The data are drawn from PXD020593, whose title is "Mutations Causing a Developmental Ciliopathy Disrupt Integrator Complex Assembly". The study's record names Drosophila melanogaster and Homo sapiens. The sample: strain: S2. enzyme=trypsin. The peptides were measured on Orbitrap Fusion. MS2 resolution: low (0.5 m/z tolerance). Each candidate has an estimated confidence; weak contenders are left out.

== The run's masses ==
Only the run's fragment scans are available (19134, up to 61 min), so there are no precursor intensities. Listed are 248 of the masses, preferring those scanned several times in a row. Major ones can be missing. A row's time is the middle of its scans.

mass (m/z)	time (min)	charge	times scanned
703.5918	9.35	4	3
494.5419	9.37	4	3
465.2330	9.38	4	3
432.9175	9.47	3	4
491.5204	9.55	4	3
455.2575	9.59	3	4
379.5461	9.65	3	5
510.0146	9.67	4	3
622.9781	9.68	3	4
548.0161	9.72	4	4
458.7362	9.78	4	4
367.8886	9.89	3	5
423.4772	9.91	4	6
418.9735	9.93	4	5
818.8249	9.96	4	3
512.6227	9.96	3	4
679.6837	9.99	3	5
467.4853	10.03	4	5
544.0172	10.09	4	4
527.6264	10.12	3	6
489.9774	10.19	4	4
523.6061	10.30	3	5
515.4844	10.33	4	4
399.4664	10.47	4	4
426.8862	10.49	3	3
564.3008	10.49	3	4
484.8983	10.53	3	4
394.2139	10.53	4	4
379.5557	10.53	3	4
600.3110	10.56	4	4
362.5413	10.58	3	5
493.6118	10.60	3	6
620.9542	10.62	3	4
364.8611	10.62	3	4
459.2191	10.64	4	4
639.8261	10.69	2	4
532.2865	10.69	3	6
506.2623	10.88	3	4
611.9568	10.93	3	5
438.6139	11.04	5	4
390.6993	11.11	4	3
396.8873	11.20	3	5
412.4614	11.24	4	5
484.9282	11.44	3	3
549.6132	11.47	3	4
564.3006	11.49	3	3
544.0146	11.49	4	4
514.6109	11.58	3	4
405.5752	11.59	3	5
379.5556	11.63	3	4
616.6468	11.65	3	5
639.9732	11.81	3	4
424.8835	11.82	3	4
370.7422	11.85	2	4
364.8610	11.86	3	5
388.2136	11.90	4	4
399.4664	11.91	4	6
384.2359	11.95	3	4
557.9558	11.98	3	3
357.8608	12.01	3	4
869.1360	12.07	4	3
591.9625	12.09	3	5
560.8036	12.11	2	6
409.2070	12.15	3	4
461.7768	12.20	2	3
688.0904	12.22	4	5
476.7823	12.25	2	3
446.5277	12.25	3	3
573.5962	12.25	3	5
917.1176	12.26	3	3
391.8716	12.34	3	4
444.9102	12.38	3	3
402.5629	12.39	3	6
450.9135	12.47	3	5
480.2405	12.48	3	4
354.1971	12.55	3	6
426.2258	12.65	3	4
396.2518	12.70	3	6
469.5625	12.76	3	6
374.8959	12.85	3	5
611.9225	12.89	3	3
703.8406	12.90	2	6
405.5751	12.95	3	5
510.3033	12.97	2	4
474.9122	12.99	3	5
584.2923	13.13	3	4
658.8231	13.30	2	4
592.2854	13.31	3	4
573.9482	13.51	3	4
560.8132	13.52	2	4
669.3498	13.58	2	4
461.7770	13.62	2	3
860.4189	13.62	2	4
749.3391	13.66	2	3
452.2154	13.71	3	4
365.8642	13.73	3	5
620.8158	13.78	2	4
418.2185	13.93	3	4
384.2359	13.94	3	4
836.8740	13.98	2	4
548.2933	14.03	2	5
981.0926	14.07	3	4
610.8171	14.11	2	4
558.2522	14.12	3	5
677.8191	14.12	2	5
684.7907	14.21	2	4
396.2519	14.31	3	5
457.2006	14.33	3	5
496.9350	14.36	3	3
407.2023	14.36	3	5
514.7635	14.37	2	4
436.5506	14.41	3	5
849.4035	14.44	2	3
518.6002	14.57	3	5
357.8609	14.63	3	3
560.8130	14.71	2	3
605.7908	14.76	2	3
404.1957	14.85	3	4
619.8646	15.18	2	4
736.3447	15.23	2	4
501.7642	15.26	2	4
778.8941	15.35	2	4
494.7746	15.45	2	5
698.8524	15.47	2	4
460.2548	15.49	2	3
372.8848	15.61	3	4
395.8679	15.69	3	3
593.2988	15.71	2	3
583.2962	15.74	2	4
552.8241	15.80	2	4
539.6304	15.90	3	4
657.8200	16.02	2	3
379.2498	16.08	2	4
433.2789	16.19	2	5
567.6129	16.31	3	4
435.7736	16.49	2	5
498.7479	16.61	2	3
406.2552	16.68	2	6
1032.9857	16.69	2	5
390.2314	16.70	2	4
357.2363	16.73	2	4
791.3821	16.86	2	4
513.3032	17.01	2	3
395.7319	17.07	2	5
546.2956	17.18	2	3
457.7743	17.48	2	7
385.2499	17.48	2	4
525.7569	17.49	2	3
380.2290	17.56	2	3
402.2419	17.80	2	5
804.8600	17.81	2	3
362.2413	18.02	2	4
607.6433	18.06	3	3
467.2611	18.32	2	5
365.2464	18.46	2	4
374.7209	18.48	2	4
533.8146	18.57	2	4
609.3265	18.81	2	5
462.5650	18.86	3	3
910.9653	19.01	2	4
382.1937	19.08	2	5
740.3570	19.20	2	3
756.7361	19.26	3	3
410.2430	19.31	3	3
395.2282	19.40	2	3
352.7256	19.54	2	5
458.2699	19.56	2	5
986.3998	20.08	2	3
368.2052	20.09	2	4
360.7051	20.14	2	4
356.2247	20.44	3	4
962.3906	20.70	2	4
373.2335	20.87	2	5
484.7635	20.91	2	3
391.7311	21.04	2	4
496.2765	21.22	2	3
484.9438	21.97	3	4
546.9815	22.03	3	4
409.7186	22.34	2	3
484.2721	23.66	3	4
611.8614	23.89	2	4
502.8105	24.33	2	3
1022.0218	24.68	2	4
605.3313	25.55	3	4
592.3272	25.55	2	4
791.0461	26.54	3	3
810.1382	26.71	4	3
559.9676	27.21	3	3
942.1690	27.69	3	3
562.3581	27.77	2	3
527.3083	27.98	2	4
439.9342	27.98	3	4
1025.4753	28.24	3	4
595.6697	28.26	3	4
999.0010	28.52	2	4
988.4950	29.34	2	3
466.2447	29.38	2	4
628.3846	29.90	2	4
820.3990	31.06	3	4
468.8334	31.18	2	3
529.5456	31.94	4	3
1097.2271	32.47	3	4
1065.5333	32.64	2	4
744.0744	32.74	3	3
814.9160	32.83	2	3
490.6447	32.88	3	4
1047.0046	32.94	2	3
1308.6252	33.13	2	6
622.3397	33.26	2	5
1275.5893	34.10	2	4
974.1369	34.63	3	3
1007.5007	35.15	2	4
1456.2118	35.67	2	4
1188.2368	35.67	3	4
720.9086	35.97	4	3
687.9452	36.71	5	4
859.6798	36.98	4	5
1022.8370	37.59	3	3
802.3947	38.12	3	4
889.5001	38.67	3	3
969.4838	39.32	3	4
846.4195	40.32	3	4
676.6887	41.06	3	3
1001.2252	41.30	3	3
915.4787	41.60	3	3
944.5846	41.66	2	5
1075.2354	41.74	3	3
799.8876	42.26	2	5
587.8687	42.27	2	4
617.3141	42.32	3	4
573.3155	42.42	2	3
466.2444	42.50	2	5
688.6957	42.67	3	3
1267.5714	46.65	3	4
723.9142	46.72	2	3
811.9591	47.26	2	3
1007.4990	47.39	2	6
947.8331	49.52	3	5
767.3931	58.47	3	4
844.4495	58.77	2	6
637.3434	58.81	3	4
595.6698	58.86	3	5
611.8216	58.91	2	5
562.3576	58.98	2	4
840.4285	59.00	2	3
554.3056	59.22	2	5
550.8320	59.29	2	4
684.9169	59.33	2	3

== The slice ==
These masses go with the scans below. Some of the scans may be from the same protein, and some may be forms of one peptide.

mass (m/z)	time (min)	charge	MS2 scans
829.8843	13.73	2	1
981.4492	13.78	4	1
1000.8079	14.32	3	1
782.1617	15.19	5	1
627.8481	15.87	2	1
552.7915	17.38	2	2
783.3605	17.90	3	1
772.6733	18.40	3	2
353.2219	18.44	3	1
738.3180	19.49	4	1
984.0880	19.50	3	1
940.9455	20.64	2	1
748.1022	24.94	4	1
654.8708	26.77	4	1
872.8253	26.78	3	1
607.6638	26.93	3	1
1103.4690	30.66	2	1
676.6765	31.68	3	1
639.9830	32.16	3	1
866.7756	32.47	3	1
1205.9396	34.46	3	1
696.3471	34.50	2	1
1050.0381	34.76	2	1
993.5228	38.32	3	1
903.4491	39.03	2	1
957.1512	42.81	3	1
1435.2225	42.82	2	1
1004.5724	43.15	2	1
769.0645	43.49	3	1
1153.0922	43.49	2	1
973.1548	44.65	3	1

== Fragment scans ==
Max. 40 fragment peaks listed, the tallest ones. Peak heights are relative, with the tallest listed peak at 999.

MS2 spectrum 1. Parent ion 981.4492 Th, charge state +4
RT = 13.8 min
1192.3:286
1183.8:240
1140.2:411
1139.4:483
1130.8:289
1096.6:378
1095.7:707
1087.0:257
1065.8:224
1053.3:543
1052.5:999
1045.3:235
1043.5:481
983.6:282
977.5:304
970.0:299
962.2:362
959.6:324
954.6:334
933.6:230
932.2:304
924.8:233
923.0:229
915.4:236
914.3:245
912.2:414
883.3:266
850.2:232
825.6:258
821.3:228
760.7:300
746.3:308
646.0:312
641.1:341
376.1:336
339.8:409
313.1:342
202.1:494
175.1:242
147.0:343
What each peak is:
175.1 → y1 +R
641.1 → y7
914.3 → y10 +GTD
746.3 → y24+++
1183.8 → b23++
932.2 → b27+++
1095.7 → b21-H2O++
Proposed peptide: VGLYGSSPSNPHPQQHLM[+15.9949]SSSTGSNVQSAGGTDGGGASHR, 60%

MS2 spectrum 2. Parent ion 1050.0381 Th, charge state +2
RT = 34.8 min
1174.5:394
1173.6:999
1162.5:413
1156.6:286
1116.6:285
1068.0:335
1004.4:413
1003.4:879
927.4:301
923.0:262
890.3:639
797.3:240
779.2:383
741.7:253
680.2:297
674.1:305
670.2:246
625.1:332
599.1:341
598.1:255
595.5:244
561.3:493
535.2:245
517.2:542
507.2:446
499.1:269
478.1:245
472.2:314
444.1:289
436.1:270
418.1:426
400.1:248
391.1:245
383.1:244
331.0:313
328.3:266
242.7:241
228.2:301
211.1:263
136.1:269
What each peak is:
561.3 → y5
674.1 → y6 +I
890.3 → y8 +TD
1003.4 → y9 +I
1116.6 → y10 +I
1173.6 → y11 +G
436.1 → b5
535.2 → b6 +V
797.3 → b8 +YV
1156.6 → y11-NH3
418.1 → b5-H2O
517.2 → b6-H2O
680.2 → b7-H2O
779.2 → b8-H2O
507.2 → a6
670.2 → a7
136.1 → Imm-Y
1004.4 → y9 isotope
1174.5 → y11 isotope
Proposed peptide: GSGSFVYVEGIITDINQATK, 90%

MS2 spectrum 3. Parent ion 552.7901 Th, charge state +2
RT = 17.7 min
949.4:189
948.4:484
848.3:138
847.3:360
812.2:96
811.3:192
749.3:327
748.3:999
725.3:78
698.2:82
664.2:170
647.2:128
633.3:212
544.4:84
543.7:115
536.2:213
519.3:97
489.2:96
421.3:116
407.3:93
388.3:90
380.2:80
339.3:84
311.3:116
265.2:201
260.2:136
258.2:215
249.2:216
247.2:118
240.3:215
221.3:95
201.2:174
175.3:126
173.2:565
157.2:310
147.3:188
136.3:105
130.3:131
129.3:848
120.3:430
What each peak is:
147.3 → y1 +K
260.2 → y2 +I
388.3 → y3 +Q
519.3 → y4 +M
633.3 → y5 +N
748.3 → y6 +D
847.3 → y7 +V
948.4 → y8 +T
157.2 → b2 +GV
258.2 → b3 +T
240.3 → b3-H2O
339.3 → b4-H2O
129.3 → a2 or y1-H2O
543.7 → precursor-H2O++
749.3 → y6 isotope
848.3 → y7 isotope
949.4 → y8 isotope
Proposed peptide: GVTVDNMQIK, 99%

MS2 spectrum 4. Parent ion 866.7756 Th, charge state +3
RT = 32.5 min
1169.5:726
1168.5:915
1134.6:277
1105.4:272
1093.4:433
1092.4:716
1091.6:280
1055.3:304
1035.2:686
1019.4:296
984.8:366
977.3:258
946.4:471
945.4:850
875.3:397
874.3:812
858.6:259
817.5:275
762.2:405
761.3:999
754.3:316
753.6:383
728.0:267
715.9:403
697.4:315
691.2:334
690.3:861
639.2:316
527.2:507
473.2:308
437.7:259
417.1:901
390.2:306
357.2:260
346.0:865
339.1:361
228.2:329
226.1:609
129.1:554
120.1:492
What each peak is:
390.2 → y3 +QSR
527.2 → y4 +H
690.3 → y5 +Y
761.3 → y6 +A
874.3 → y7 +L
437.7 → y7++
945.4 → y8 +A
473.2 → y8++
1092.4 → y9 +F
715.9 → y12++ +PQL
984.8 → y17++
1035.2 → y18++ +T
1091.6 → y19++ +L
728.0 → y19+++
346.0 → b3 +[-17.0265]-QYA
417.1 → b4 +A
1055.3 → b10
1168.5 → b11 +L
697.4 → b13++ +PQ
753.6 → b14++ +L
1105.4 → b20++
120.1 → Imm-F
691.2 → y5 isotope
762.2 → y6 isotope
875.3 → y7 isotope
946.4 → y8 isotope
1093.4 → y9 isotope
1169.5 → b11 isotope
Proposed peptide: [-17.0265]-QYAALTGTHELPQLFALAYHQSR, 99%

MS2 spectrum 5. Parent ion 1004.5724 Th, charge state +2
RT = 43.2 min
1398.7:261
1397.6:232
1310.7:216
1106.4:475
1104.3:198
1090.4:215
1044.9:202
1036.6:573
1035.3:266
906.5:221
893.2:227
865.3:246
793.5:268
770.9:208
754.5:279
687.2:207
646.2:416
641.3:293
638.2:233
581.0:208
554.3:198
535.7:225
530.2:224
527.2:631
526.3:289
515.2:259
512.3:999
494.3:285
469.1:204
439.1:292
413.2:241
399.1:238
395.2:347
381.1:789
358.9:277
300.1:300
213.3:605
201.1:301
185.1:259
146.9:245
What each peak is:
146.9 → y1 +K
358.9 → y3 +LV
646.2 → y6 +GTE
793.5 → y7 +F
906.5 → y8 +L
1035.3 → y9 +E
1106.4 → y10 +A
1310.7 → y12 +GF
1397.6 → y13 +S
213.3 → b2 +VL
399.1 → b4 +VS
512.3 → b5 +L
381.1 → b4-H2O
494.3 → b5-H2O
185.1 → a2
Proposed peptide: VLVSLVSGFAELFGTELVK, 99%

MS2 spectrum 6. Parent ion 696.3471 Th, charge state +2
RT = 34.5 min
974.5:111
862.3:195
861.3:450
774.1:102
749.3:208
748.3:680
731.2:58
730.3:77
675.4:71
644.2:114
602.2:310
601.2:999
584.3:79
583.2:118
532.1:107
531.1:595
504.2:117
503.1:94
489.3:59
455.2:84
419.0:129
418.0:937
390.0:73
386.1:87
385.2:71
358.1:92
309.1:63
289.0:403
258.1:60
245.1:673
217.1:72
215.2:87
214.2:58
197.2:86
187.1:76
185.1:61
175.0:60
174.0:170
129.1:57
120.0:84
What each peak is:
504.2 → y4
601.2 → y5 +P
748.3 → y6 +F
861.3 → y7 +L
974.5 → y8 +I
174.0 → b1 +[+42.0106]-M
289.0 → b2 +D
418.0 → b3 +E
531.1 → b4 +I
644.2 → b5 +L
129.1 → y1-H2O
258.1 → y2-NH3
385.2 → y3-H2O
386.1 → y3-NH3
583.2 → y5-H2O
730.3 → y6-H2O
390.0 → a3
503.1 → a4
120.0 → Imm-F
419.0 → b3 isotope
532.1 → b4 isotope
602.2 → y5 isotope
749.3 → y6 isotope
862.3 → y7 isotope
Proposed peptide: [+42.0106]-MDEILFPTQQK, 99%

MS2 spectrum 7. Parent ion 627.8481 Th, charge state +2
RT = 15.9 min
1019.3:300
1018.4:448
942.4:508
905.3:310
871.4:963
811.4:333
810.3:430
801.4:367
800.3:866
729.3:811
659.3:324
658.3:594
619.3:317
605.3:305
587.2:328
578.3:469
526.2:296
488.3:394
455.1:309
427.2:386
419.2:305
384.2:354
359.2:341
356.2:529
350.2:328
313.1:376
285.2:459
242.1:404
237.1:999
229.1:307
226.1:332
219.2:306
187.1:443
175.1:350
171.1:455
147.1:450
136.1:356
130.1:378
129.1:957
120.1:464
What each peak is:
175.1 → y1 +R
488.3 → y4 +ANQ
587.2 → y5 +V
658.3 → y6 +A
729.3 → y7 +A
800.3 → y8 +A
871.4 → y9 +A
942.4 → y10 +A
578.3 → y13++ +AAA
171.1 → b2 +VA
242.1 → b3 +A
313.1 → b4 +A
384.2 → b5 +A
455.1 → b6 +A
526.2 → b7 +A
285.2 → y2-H2O or a4
659.3 → y6 isotope
801.4 → y8 isotope
Proposed peptide: VAAAAAAAAVANQR, 99%

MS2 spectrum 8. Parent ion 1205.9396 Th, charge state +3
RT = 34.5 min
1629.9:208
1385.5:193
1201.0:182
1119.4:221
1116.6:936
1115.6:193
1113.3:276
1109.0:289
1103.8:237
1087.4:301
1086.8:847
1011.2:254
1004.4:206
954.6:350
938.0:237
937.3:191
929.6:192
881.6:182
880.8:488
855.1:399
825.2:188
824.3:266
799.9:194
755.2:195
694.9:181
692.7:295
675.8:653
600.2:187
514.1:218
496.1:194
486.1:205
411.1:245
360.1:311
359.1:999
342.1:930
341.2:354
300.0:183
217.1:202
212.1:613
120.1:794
What each peak is:
954.6 → y17++
1087.4 → y19++ +HQ
212.1 → b2 +NP
359.1 → b3 +F
855.1 → b15++
1116.6 → b20++
342.1 → b3-NH3
341.2 → b3-H2O or b6++
120.1 → Imm-F
360.1 → b3 isotope
Proposed peptide: NPFPPQYAAISEQHQPAELIPGFSTIEYTITR, 60%

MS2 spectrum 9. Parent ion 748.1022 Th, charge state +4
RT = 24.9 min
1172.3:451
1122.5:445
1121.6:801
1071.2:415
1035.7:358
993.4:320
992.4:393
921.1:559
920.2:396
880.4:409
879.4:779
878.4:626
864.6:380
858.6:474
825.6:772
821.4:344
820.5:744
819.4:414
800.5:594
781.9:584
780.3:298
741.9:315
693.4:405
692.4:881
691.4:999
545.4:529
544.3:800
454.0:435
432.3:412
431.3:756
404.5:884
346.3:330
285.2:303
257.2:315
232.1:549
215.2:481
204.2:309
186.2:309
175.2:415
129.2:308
What each peak is:
175.2 → y1 +R
800.5 → y13++
864.6 → y14++ +K
921.1 → y15++ +I
1035.7 → y17++ +ND
1071.2 → y18++ +A
1121.6 → y19++ +T
1172.3 → y20++ +T
781.9 → y20+++
825.6 → y21+++ +M
858.6 → y22+++ +V
232.1 → b2 +AC[+57.0215]
992.4 → b20++
204.2 → a2
920.2 → b10 or y25+++
Proposed peptide: AC[+57.0215]GGAVMTTANDIKPNVLGLC[+57.0215]EHFEER, 99%

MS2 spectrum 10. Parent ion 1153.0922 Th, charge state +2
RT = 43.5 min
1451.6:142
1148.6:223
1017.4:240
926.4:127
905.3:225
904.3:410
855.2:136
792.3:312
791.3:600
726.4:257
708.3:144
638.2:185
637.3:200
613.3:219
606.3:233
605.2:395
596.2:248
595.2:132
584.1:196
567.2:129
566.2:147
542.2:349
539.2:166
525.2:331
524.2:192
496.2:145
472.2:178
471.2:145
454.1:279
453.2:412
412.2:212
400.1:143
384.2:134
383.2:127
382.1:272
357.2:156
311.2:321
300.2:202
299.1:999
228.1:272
What each peak is:
605.2 → y5
791.3 → y7 +SV
904.3 → y8 +L
1017.4 → y9 +I
1148.6 → y10 +M
228.1 → b2 +IN
299.1 → b3 +A
412.2 → b4 +L
584.1 → b6 +TA
726.4 → b8 +AA
855.2 → b9 +E
926.4 → b10 +A
472.2 → y4-H2O
496.2 → b5-NH3
566.2 → b6-H2O
637.3 → b7-H2O
708.3 → b8-H2O
384.2 → a4
792.3 → y7 isotope
905.3 → y8 isotope
Proposed peptide: INALTAAAEAAC[+57.0215]MILSVDETIK, 99%

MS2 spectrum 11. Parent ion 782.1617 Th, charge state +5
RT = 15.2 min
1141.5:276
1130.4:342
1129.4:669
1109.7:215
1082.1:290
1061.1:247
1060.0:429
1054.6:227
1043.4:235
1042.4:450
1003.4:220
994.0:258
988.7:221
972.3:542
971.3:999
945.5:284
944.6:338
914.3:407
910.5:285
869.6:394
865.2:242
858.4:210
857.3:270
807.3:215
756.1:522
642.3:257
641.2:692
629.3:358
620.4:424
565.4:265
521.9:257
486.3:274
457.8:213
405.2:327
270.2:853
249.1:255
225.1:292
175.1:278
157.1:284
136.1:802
What each peak is:
175.1 → y1 +R
641.2 → y7
756.1 → y8 +D
857.3 → y9 +T
914.3 → y10 +G
457.8 → y10++
971.3 → y11 +G
486.3 → y11++
1042.4 → y12 +A
521.9 → y12++
1129.4 → y13 +S
565.4 → y13++
629.3 → y14++ +Q
988.7 → y22++
1054.6 → y23++ +M
1082.1 → y33+++
270.2 → b3 +VGL
405.2 → a4
157.1 → b2 or y1-H2O
136.1 → Imm-Y
642.3 → y7 isotope
972.3 → y11 isotope
1043.4 → y12 isotope
1130.4 → y13 isotope
Proposed peptide: VGLYGSSPSNPHPQQHLMSSSTGSNVQSAGGTDGGGASHR, 90%

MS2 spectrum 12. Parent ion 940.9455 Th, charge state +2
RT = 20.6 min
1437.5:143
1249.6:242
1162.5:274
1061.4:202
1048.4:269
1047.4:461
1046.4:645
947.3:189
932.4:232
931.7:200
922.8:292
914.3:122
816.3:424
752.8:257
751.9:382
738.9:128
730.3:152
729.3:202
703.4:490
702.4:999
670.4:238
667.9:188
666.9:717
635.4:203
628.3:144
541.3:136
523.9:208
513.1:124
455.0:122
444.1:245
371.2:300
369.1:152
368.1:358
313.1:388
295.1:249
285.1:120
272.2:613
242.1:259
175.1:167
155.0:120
What each peak is:
175.1 → y1 +R
272.2 → y2 +P
371.2 → y3 +V
541.3 → y5 +GL
628.3 → y6 +S
729.3 → y7 +T
816.3 → y8 +S
947.3 → y9 +M
1061.4 → y10 +N
1162.5 → y11 +T
1249.6 → y12 +S
155.0 → b2 +PG
242.1 → b3 +S
313.1 → b4 +A
444.1 → b5 +M
666.9 → y13-H2O++
295.1 → b4-H2O
513.1 → b6-H2O
285.1 → a4
931.7 → precursor-H2O++
Proposed peptide: PGSAMSTSTNMSTSGLVPR, 99%

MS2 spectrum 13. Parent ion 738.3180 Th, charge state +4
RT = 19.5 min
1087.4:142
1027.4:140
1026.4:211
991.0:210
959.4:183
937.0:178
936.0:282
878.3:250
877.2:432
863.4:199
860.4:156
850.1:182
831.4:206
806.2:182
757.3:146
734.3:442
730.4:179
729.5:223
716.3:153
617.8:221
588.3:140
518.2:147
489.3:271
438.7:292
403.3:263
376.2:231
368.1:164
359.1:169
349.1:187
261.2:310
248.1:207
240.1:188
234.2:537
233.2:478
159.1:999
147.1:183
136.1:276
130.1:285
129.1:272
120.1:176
What each peak is:
147.1 → y1 +K
234.2 → y2 +S
349.1 → y3 +D
734.3 → y7
863.4 → y8 +E
1026.4 → y9 +Y
757.3 → y13++
850.1 → y14++ +W
936.0 → y16++ +GD
130.1 → y1-NH3
716.3 → y7-H2O
240.1 → b2-NH3
368.1 → b3-NH3
806.2 → b7-NH3
877.2 → b8-NH3
129.1 → y1-H2O or b2++
136.1 → Imm-Y
159.1 → Imm-W
878.3 → b8-NH3 isotope
1027.4 → y9 isotope
Proposed peptide: QQQAHDDAWGDWNNEEYEGSLKDSK, 90%

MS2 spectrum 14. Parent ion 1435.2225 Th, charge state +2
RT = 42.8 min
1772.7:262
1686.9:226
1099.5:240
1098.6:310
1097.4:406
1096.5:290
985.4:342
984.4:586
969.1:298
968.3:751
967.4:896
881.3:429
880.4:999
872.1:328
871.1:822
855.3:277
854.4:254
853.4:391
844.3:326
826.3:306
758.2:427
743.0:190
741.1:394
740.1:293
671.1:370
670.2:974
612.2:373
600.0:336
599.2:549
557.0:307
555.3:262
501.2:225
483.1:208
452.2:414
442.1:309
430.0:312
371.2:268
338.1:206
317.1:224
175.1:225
What each peak is:
175.1 → y1 +R
338.1 → y2 +Y
452.2 → y3 +N
599.2 → y4 +F
670.2 → y5 +A
880.4 → y7 +PL
967.4 → y8 +S
1096.5 → y9 +E
1772.7 → y15
317.1 → b4
430.0 → b5 +L
501.2 → b6 +A
758.2 → b8 +QE
871.1 → b9 +L
984.4 → b10 +I
1097.4 → b11 +L
483.1 → b6-H2O
612.2 → b7-NH3
740.1 → b8-H2O
741.1 → b8-NH3
671.1 → y5 isotope
872.1 → b9 isotope
881.3 → y7 isotope
985.4 → b10 isotope
Proposed peptide: GGSDLAQELILSLQNAYESPLAFNYR, 99%

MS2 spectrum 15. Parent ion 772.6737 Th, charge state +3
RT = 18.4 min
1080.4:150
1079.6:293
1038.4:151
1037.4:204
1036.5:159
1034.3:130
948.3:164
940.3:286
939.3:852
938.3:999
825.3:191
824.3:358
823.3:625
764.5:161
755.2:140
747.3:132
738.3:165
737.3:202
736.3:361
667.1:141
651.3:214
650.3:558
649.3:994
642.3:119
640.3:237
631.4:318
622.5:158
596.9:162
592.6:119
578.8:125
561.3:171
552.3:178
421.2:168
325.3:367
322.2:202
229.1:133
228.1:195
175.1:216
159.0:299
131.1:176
What each peak is:
175.1 → y1 +R
322.2 → y2 +F
421.2 → y3 +V
552.3 → y4 +M
649.3 → y5 +P
325.3 → y5++
736.3 → y6 +S
823.3 → y7 +S
938.3 → y8 +D
1037.4 → y9 +V
1079.6 → y19++
159.0 → b2 +AS
596.9 → b11++
640.3 → b12++ +S
747.3 → b14++ +VD
228.1 → b3-H2O
131.1 → a2
631.4 → b12-H2O++ or y5-H2O
948.3 → b9 or b18++
650.3 → y5 isotope
737.3 → y6 isotope
824.3 → y7 isotope
1038.4 → y9 isotope
Proposed peptide: ASSSTDRQDEDSVDSSPMVFR, 99%

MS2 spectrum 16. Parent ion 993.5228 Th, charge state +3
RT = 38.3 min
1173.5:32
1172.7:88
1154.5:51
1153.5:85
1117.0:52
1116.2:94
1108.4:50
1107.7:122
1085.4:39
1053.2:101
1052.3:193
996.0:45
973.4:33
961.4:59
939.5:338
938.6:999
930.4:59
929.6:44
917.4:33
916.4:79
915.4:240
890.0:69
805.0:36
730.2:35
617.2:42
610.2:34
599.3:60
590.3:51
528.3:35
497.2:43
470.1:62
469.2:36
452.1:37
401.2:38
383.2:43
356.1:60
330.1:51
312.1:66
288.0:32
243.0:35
What each peak is:
288.0 → y2 +LR
590.3 → y5 +NST
915.4 → y8 +PVE
1153.5 → y10 +TH
805.0 → y14++
890.0 → y16++ +GI
938.6 → y17++ +P
1052.3 → y19++ +NI
1116.2 → y20++ +Q
1172.7 → y21++ +L
330.1 → b3 +ESL
401.2 → b4 +A
929.6 → y17-H2O++
312.1 → b3-H2O
383.2 → b4-H2O
470.1 → b5-H2O
617.2 → b6-H2O
730.2 → b7-H2O
973.4 → b9-NH3
916.4 → y8 isotope
1154.5 → y10 isotope
Proposed peptide: ESLASFLQNIPGINDLITHPVENSTLR, 90%

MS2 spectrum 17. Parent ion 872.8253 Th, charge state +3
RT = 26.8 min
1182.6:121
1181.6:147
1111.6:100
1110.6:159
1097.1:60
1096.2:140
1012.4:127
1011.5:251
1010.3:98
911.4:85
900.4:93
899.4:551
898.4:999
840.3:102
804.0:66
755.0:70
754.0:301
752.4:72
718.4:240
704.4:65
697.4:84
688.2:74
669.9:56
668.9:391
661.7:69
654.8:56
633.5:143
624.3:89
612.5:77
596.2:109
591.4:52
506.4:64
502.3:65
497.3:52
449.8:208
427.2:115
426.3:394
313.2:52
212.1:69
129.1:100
What each peak is:
502.3 → y4
688.2 → y6 +AD
898.4 → y8 +PL
449.8 → y8++
1011.5 → y9 +I
1110.6 → y10 +V
1181.6 → y11 +A
591.4 → y11++
1096.2 → y21++
313.2 → b3 +KAL
426.3 → b4 +I
633.5 → b12++
668.9 → b13++ +A
718.4 → b14++ +V
754.0 → b15++ +A
624.3 → b12-H2O++
129.1 → y1-H2O or y2-H2O++
427.2 → b4 isotope
899.4 → y8 isotope
1012.4 → y9 isotope
1111.6 → y10 isotope
1182.6 → y11 isotope
Proposed peptide: KALIPNPSAEEDAVAVIPLADNLKK, 90%

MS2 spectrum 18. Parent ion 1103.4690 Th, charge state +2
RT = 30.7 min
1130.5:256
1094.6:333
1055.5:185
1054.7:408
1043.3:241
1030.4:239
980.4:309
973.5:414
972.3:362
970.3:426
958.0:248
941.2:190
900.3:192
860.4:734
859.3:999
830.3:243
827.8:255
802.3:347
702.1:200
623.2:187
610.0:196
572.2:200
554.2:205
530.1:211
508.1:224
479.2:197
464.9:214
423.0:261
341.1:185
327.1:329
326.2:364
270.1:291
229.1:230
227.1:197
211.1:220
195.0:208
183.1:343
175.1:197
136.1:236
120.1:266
What each peak is: none made
Proposed peptide: no reliable match

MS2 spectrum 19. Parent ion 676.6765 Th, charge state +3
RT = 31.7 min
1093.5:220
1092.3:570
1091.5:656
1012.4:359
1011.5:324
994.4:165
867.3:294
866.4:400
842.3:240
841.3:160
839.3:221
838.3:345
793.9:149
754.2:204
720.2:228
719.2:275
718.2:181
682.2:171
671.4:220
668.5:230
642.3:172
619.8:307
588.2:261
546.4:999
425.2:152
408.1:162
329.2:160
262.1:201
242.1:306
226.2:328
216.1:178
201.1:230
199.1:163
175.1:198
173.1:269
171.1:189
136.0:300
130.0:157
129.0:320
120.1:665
What each peak is:
175.1 → y1 +R
425.2 → y3 +HL
588.2 → y4 +Y
719.2 → y5 +M
866.4 → y6 +F
994.4 → y7 +Q
1091.5 → y8 +P
546.4 → y8++
619.8 → y9++ +F
201.1 → b2 +LS
329.2 → b3 +Q
408.1 → y3-NH3
173.1 → a2
120.1 → Imm-F
136.0 → Imm-Y
1092.3 → y8 isotope
Proposed peptide: LSQNFSLFPQFMYHLR, 99%

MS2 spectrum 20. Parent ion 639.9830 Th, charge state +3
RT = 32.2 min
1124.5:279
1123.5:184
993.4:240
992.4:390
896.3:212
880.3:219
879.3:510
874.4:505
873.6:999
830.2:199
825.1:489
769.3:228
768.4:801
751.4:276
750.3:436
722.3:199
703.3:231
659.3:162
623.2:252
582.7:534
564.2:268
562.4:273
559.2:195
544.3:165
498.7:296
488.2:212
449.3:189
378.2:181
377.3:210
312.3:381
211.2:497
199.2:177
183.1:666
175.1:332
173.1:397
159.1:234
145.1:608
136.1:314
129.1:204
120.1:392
What each peak is:
175.1 → y1 +R
564.2 → y4 +FLE
750.3 → y5 +W
879.3 → y6 +E
992.4 → y7 +I
1123.5 → y8 +M
562.4 → y8++
659.3 → y10++ +GH
703.3 → y11++ +S
768.4 → y12++ +M
825.1 → y13++ +L
873.6 → y14++ +P
582.7 → y14+++
173.1 → b2 +TA
145.1 → a2
120.1 → Imm-F
159.1 → Imm-W
880.3 → y6 isotope
993.4 → y7 isotope
Proposed peptide: TAPLMSGHMIEWFLER, 99%

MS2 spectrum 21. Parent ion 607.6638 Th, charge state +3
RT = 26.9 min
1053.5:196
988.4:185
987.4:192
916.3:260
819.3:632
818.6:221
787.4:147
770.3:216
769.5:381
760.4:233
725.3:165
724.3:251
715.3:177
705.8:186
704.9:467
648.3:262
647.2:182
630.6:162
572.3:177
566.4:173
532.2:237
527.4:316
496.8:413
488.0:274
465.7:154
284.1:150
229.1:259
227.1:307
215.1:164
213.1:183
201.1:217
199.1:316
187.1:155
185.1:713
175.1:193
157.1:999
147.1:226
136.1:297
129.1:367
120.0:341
What each peak is:
147.1 → y1 +K
532.2 → y4 +EQQ
647.2 → y5 +D
916.3 → y8 +GLV
1053.5 → y9 +H
527.4 → y9++
648.3 → y11++ +IE
704.9 → y12++ +I
769.5 → y13++ +E
819.3 → y14++ +V
185.1 → b2 +AL
284.1 → b3 +V
129.1 → y1-H2O
760.4 → y13-H2O++
157.1 → a2
Proposed peptide: ALVEIIEHGLVDEQQK, 99%

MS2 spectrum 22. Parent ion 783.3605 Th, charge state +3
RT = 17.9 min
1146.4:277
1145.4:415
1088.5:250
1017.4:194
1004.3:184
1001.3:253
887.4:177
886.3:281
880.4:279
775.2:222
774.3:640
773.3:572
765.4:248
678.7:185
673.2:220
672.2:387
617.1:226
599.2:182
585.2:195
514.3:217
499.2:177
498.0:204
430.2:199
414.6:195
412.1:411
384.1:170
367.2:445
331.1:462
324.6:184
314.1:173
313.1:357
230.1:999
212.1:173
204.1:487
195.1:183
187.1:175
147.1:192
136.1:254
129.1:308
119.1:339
What each peak is:
147.1 → y1 +K
204.1 → y2 +G
367.2 → y3 +Y
585.2 → y5 +SM
672.2 → y6 +S
773.3 → y7 +T
886.3 → y8 +L
1001.3 → y9 +D
1088.5 → y10 +S
1145.4 → y11 +G
230.1 → b2 +TQ
331.1 → b3 +T
430.2 → b4 +V
129.1 → y1-H2O
187.1 → y2-NH3
678.7 → y14-H2O++
212.1 → b2-H2O
313.1 → b3-H2O
412.1 → b4-H2O
1017.4 → a10
136.1 → Imm-Y
673.2 → y6 isotope
887.4 → y8 isotope
1146.4 → y11 isotope
Proposed peptide: TQTVSNQSQAGTGSDLTSSMYGK, 99%

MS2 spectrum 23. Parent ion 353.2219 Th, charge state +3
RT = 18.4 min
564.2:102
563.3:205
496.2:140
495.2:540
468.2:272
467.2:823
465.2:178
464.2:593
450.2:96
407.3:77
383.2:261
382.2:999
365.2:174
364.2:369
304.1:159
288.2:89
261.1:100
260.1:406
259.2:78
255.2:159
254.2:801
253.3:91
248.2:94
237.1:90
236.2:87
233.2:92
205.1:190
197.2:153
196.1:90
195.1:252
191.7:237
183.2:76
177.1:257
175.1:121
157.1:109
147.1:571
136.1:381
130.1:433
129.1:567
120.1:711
What each peak is:
147.1 → y1 +K
260.1 → y2 +L
407.3 → y3 +F
464.2 → y4 +G
563.3 → y5 +V
254.2 → b2 +RP
382.2 → b3 +Q
191.7 → b3++
495.2 → b4 +I
248.2 → b4++
237.1 → b2-NH3
364.2 → b3-H2O
129.1 → a1 or y1-H2O
120.1 → Imm-F
383.2 → b3 isotope
465.2 → y4 isotope
496.2 → b4 isotope
564.2 → y5 isotope
Proposed peptide: RPQIVGFLK, 99%

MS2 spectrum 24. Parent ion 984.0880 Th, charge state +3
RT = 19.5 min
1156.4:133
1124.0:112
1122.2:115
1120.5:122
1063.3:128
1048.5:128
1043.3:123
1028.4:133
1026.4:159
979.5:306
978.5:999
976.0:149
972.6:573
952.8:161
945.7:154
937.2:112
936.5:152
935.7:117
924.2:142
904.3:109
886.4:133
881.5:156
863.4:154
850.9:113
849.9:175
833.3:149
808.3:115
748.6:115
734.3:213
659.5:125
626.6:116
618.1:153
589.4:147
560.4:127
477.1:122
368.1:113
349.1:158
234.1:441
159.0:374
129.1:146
Same neutral mass as scan 13, at another charge and at about the same time. The peaks in common include scan 13's y2, y3, y7, y8, y9 and y14++.
What each peak is:
234.1 → y2 +SK
349.1 → y3 +D
477.1 → y4 +K
734.3 → y7 +GSL
863.4 → y8 +E
1026.4 → y9 +Y
849.9 → y14++
1122.2 → y19++
368.1 → b3-NH3
129.1 → y1-H2O or b2++
159.0 → Imm-W
Proposed peptide: QQQAHDDAWGDWNNEEYEGSLKDSK, 90%

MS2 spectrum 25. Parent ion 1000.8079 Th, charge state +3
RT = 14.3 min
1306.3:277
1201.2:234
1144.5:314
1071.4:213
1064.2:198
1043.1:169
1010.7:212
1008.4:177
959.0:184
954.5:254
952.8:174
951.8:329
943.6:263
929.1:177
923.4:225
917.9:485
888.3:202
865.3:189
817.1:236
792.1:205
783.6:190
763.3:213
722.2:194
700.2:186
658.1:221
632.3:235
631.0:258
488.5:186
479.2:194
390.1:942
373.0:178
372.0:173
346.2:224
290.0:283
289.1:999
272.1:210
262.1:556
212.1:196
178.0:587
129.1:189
What each peak is:
262.1 → y2 +DK
1008.4 → y18++
1144.5 → y21++ +NAS
1306.3 → y24++ +PNI
289.1 → b2 +C[+57.0215]Q
390.1 → b3 +T
129.1 → y1-H2O
272.1 → b2-NH3
372.0 → b3-H2O
373.0 → b3-NH3
865.3 → b17++ or y24-H2O+++
Proposed peptide: C[+57.0215]QTPNINASSKEEAAGAQQQQQQQLDK, 90%

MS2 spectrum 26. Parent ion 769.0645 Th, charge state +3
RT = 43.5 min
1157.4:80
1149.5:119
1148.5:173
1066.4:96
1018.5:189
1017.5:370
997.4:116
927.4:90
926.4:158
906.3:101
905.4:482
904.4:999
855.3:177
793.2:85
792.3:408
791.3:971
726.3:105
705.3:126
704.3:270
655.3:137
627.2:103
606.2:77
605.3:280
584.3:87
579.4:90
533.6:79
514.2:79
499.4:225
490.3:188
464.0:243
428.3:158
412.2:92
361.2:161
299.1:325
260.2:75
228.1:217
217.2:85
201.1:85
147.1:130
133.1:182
Same neutral mass as scan 10, at another charge and at about the same time. Recurring here: scan 10's b8, b9, b10, y5, y7, y8, y9 and y10.
What each peak is:
147.1 → y1 +K
260.2 → y2 +I
361.2 → y3 +T
605.3 → y5 +DE
704.3 → y6 +V
791.3 → y7 +S
904.4 → y8 +L
1017.5 → y9 +I
1148.5 → y10 +M
228.1 → b2 +IN
299.1 → b3 +A
412.2 → b4 +L
584.3 → b6 +TA
655.3 → b7 +A
726.3 → b8 +A
855.3 → b9 +E
428.3 → b9++
926.4 → b10 +A
997.4 → b11 +A
499.4 → b11++
1157.4 → b12 +C[+57.0215]
579.4 → b12++
490.3 → y4 or b11-H2O++
606.2 → y5 isotope
705.3 → y6 isotope
792.3 → y7 isotope
905.4 → y8 isotope
927.4 → b10 isotope
1018.5 → y9 isotope
1149.5 → y10 isotope
Proposed peptide: INALTAAAEAAC[+57.0215]MILSVDETIK, 99%

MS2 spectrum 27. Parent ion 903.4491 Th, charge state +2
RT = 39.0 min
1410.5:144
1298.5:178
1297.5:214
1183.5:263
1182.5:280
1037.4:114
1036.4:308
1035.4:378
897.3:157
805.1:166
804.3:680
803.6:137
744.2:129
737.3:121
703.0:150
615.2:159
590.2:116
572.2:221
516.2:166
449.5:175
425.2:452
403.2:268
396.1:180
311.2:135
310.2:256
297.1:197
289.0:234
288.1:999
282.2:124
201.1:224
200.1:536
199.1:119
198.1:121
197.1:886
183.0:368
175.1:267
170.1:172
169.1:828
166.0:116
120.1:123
What each peak is:
175.1 → y1 +R
288.1 → y2 +I
403.2 → y3 +D
516.2 → y4 +L
615.2 → y5 +V
744.2 → y6 +E
1035.4 → y8 +MC[+57.0215]
1182.5 → y9 +F
1297.5 → y10 +D
1410.5 → y11 +I
804.3 → y13++ +PV
200.1 → b2 +AQ
297.1 → b3 +P
396.1 → b4 +V
183.0 → b2-NH3
120.1 → Imm-F
1036.4 → y8 isotope
1183.5 → y9 isotope
1298.5 → y10 isotope
Proposed peptide: AQPVIDFMC[+57.0215]EVLDIR, 99%

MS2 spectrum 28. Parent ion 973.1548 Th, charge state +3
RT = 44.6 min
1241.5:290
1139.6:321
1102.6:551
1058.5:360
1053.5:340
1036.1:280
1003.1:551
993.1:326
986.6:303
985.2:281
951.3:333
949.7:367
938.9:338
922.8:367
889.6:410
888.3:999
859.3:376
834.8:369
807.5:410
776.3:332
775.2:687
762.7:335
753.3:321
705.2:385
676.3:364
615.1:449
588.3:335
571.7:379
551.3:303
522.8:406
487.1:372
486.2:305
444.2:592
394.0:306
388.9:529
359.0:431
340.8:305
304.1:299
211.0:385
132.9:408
What each peak is:
1139.6 → y11
394.0 → b7++
Proposed peptide: KNLSQSKSESNVSFGANLGASNGQHISR, 60%

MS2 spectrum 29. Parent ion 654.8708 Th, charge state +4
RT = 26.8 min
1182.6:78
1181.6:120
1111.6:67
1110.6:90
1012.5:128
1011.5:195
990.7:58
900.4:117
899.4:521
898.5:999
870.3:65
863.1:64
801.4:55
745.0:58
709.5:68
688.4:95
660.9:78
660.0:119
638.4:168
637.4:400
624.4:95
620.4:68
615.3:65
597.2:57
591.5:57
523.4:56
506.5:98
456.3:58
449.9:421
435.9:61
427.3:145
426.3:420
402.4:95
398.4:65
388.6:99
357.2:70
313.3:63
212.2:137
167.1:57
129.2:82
The same neutral mass as scan 17, at another charge and at about the same time. The peaks in common include that scan's b4, y6, y8, y8++, y9, y10, y11 and y11++.
What each peak is:
688.4 → y6
801.4 → y7 +L
898.5 → y8 +P
449.9 → y8++
1011.5 → y9 +I
506.5 → y9++
1110.6 → y10 +V
1181.6 → y11 +A
591.5 → y11++
863.1 → y16++
990.7 → y19++ +PSA
313.3 → b3 +KAL
426.3 → b4 +I
523.4 → b5 +P
637.4 → b6 +N
620.4 → b6-NH3
402.4 → b8-H2O++
624.4 → b12-H2O++
660.0 → b13-H2O++
709.5 → b14-H2O++
745.0 → b15-H2O++
398.4 → a4
129.2 → y1-H2O or y2-H2O++
427.3 → b4 isotope
638.4 → b6 isotope
899.4 → y8 isotope
1012.5 → y9 isotope
1111.6 → y10 isotope
1182.6 → y11 isotope
Proposed peptide: KALIPNPSAEEDAVAVIPLADNLKK, 99%

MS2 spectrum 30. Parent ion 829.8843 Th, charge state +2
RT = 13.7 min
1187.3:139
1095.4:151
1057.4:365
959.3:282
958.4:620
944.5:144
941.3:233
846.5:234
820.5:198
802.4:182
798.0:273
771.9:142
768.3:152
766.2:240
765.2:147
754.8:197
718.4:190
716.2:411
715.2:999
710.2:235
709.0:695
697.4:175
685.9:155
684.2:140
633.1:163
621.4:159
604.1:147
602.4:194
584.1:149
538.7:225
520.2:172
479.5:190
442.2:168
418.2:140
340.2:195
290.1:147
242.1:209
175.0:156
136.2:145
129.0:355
What each peak is:
175.0 → y1 +R
290.1 → y2 +D
418.2 → y3 +Q
715.2 → y6 +PTV
958.4 → y8 +QD
1057.4 → y9 +V
602.4 → b6
944.5 → b9 +VQD
941.3 → y8-NH3
584.1 → b6-H2O
684.2 → b7-NH3
716.2 → y6 isotope
959.3 → y8 isotope
Proposed peptide: ASEANEVQDPTVQDR, 99%

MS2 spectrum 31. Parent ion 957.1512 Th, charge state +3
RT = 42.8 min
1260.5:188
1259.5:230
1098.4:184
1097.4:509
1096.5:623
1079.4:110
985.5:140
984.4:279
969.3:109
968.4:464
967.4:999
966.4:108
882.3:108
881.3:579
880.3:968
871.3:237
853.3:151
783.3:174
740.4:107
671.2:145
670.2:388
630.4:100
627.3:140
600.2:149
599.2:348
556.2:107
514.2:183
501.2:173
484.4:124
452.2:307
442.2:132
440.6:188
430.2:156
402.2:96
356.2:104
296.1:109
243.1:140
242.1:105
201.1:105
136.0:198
Same neutral mass as scan 14, in a different charge state and at about the same time. The peaks in common include that scan's b9, b10, y3, y4, y5, y7, y8 and y9.
What each peak is:
452.2 → y3 +NYR
599.2 → y4 +F
670.2 → y5 +A
783.3 → y6 +L
880.3 → y7 +P
440.6 → y7++
967.4 → y8 +S
484.4 → y8++
1096.5 → y9 +E
1259.5 → y10 +Y
630.4 → y10++
430.2 → b5
501.2 → b6 +A
871.3 → b9 +QEL
984.4 → b10 +I
853.3 → b9-H2O
966.4 → b10-H2O
1079.4 → y9-NH3 or b11-H2O
136.0 → Imm-Y
600.2 → y4 isotope
671.2 → y5 isotope
881.3 → y7 isotope
968.4 → y8 isotope
985.5 → b10 isotope
1260.5 → y10 isotope
Proposed peptide: GGSDLAQELILSLQNAYESPLAFNYR, 99%

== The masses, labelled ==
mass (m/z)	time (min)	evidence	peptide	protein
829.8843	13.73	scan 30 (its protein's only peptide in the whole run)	ASEANEVQDPTVQDR	Polr2M (rests on one peptide)
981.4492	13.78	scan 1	VGLYGSSPSNPHPQQHLM[+15.9949]SSSTGSNVQSAGGTDGGGASHR (uncertain)	Larp4B, if the peptide is right
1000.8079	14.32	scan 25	C[+57.0215]QTPNINASSKEEAAGAQQQQQQQLDK	Larp4B
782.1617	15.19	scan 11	VGLYGSSPSNPHPQQHLMSSSTGSNVQSAGGTDGGGASHR	Larp4B
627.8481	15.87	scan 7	VAAAAAAAAVANQR	cic
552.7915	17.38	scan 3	GVTVDNMQIK	blanks
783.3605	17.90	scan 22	TQTVSNQSQAGTGSDLTSSMYGK	lig
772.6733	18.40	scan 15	ASSSTDRQDEDSVDSSPMVFR	ens
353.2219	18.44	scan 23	RPQIVGFLK	Rrp42
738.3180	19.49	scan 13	QQQAHDDAWGDWNNEEYEGSLKDSK	lig
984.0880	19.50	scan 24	QQQAHDDAWGDWNNEEYEGSLKDSK	lig
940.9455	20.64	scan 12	PGSAMSTSTNMSTSGLVPR	ens
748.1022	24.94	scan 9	AC[+57.0215]GGAVMTTANDIKPNVLGLC[+57.0215]EHFEER	CCT7
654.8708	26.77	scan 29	KALIPNPSAEEDAVAVIPLADNLKK	blanks
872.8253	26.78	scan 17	KALIPNPSAEEDAVAVIPLADNLKK	blanks
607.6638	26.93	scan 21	ALVEIIEHGLVDEQQK	Sf3b1
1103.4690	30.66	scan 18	no label	-
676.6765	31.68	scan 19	LSQNFSLFPQFMYHLR	Sec23
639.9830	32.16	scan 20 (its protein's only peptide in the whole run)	TAPLMSGHMIEWFLER	LD18192p (B3DNL8) (rests on one peptide)
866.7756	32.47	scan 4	[-17.0265]-QYAALTGTHELPQLFALAYHQSR	GCS2alpha
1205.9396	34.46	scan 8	NPFPPQYAAISEQHQPAELIPGFSTIEYTITR (uncertain)	Sec23, if the peptide is right
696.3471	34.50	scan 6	[+42.0106]-MDEILFPTQQK	Taf11
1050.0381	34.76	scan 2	GSGSFVYVEGIITDINQATK	cic
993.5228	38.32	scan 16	ESLASFLQNIPGINDLITHPVENSTLR	MED19
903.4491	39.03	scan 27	AQPVIDFMC[+57.0215]EVLDIR	AGO1
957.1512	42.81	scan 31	GGSDLAQELILSLQNAYESPLAFNYR	Rrp42
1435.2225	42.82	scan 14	GGSDLAQELILSLQNAYESPLAFNYR	Rrp42
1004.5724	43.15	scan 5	VLVSLVSGFAELFGTELVK	cbc
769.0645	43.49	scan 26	INALTAAAEAAC[+57.0215]MILSVDETIK	CCT7
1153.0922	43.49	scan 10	INALTAAAEAAC[+57.0215]MILSVDETIK	CCT7
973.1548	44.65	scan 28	KNLSQSKSESNVSFGANLGASNGQHISR (uncertain)	cic, if the peptide is right

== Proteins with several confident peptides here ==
- Scans 2 and 7: 2 peptides of Capicua, isoform G (cic, A0A0B4KGD7). These scans cover residues 377-396 and 1120-1133 of its 2150 residues. Scan 28 may belong here too.
- Scans 3, 17 and 29: 2 peptides of SD13619p (blanks, Q8MRY4). These scans cover residues 21-45 and 121-130 of its 314 residues.
- Scans 9, 10 and 26: 2 peptides of T-complex protein 1 subunit eta (CCT7, Q9VHL2). These scans cover residues 324-350 and 499-520 of its 544 residues.
- Scans 11 and 25: 2 peptides of La-related protein Larp4B (Larp4B, Q9I7T7). These scans cover residues 855-894 and 1244-1270 of its 1531 residues. Scan 1 may belong here too.
- Scans 12 and 15: 2 peptides of Ensconsin, isoform K (ens, M9PE93). These scans cover residues 194-214 and 387-405 of its 1015 residues.
- Scans 13, 22 and 24: 2 peptides of Protein lingerer (lig, Q86S05). These scans cover residues 305-329 and 1217-1239 of its 1375 residues.
- Scans 14, 23 and 31: 2 peptides of Ribosomal RNA-processing protein 42 (Rrp42, Q29QQ9). These scans cover residues 97-122 and 288-296 of its 296 residues.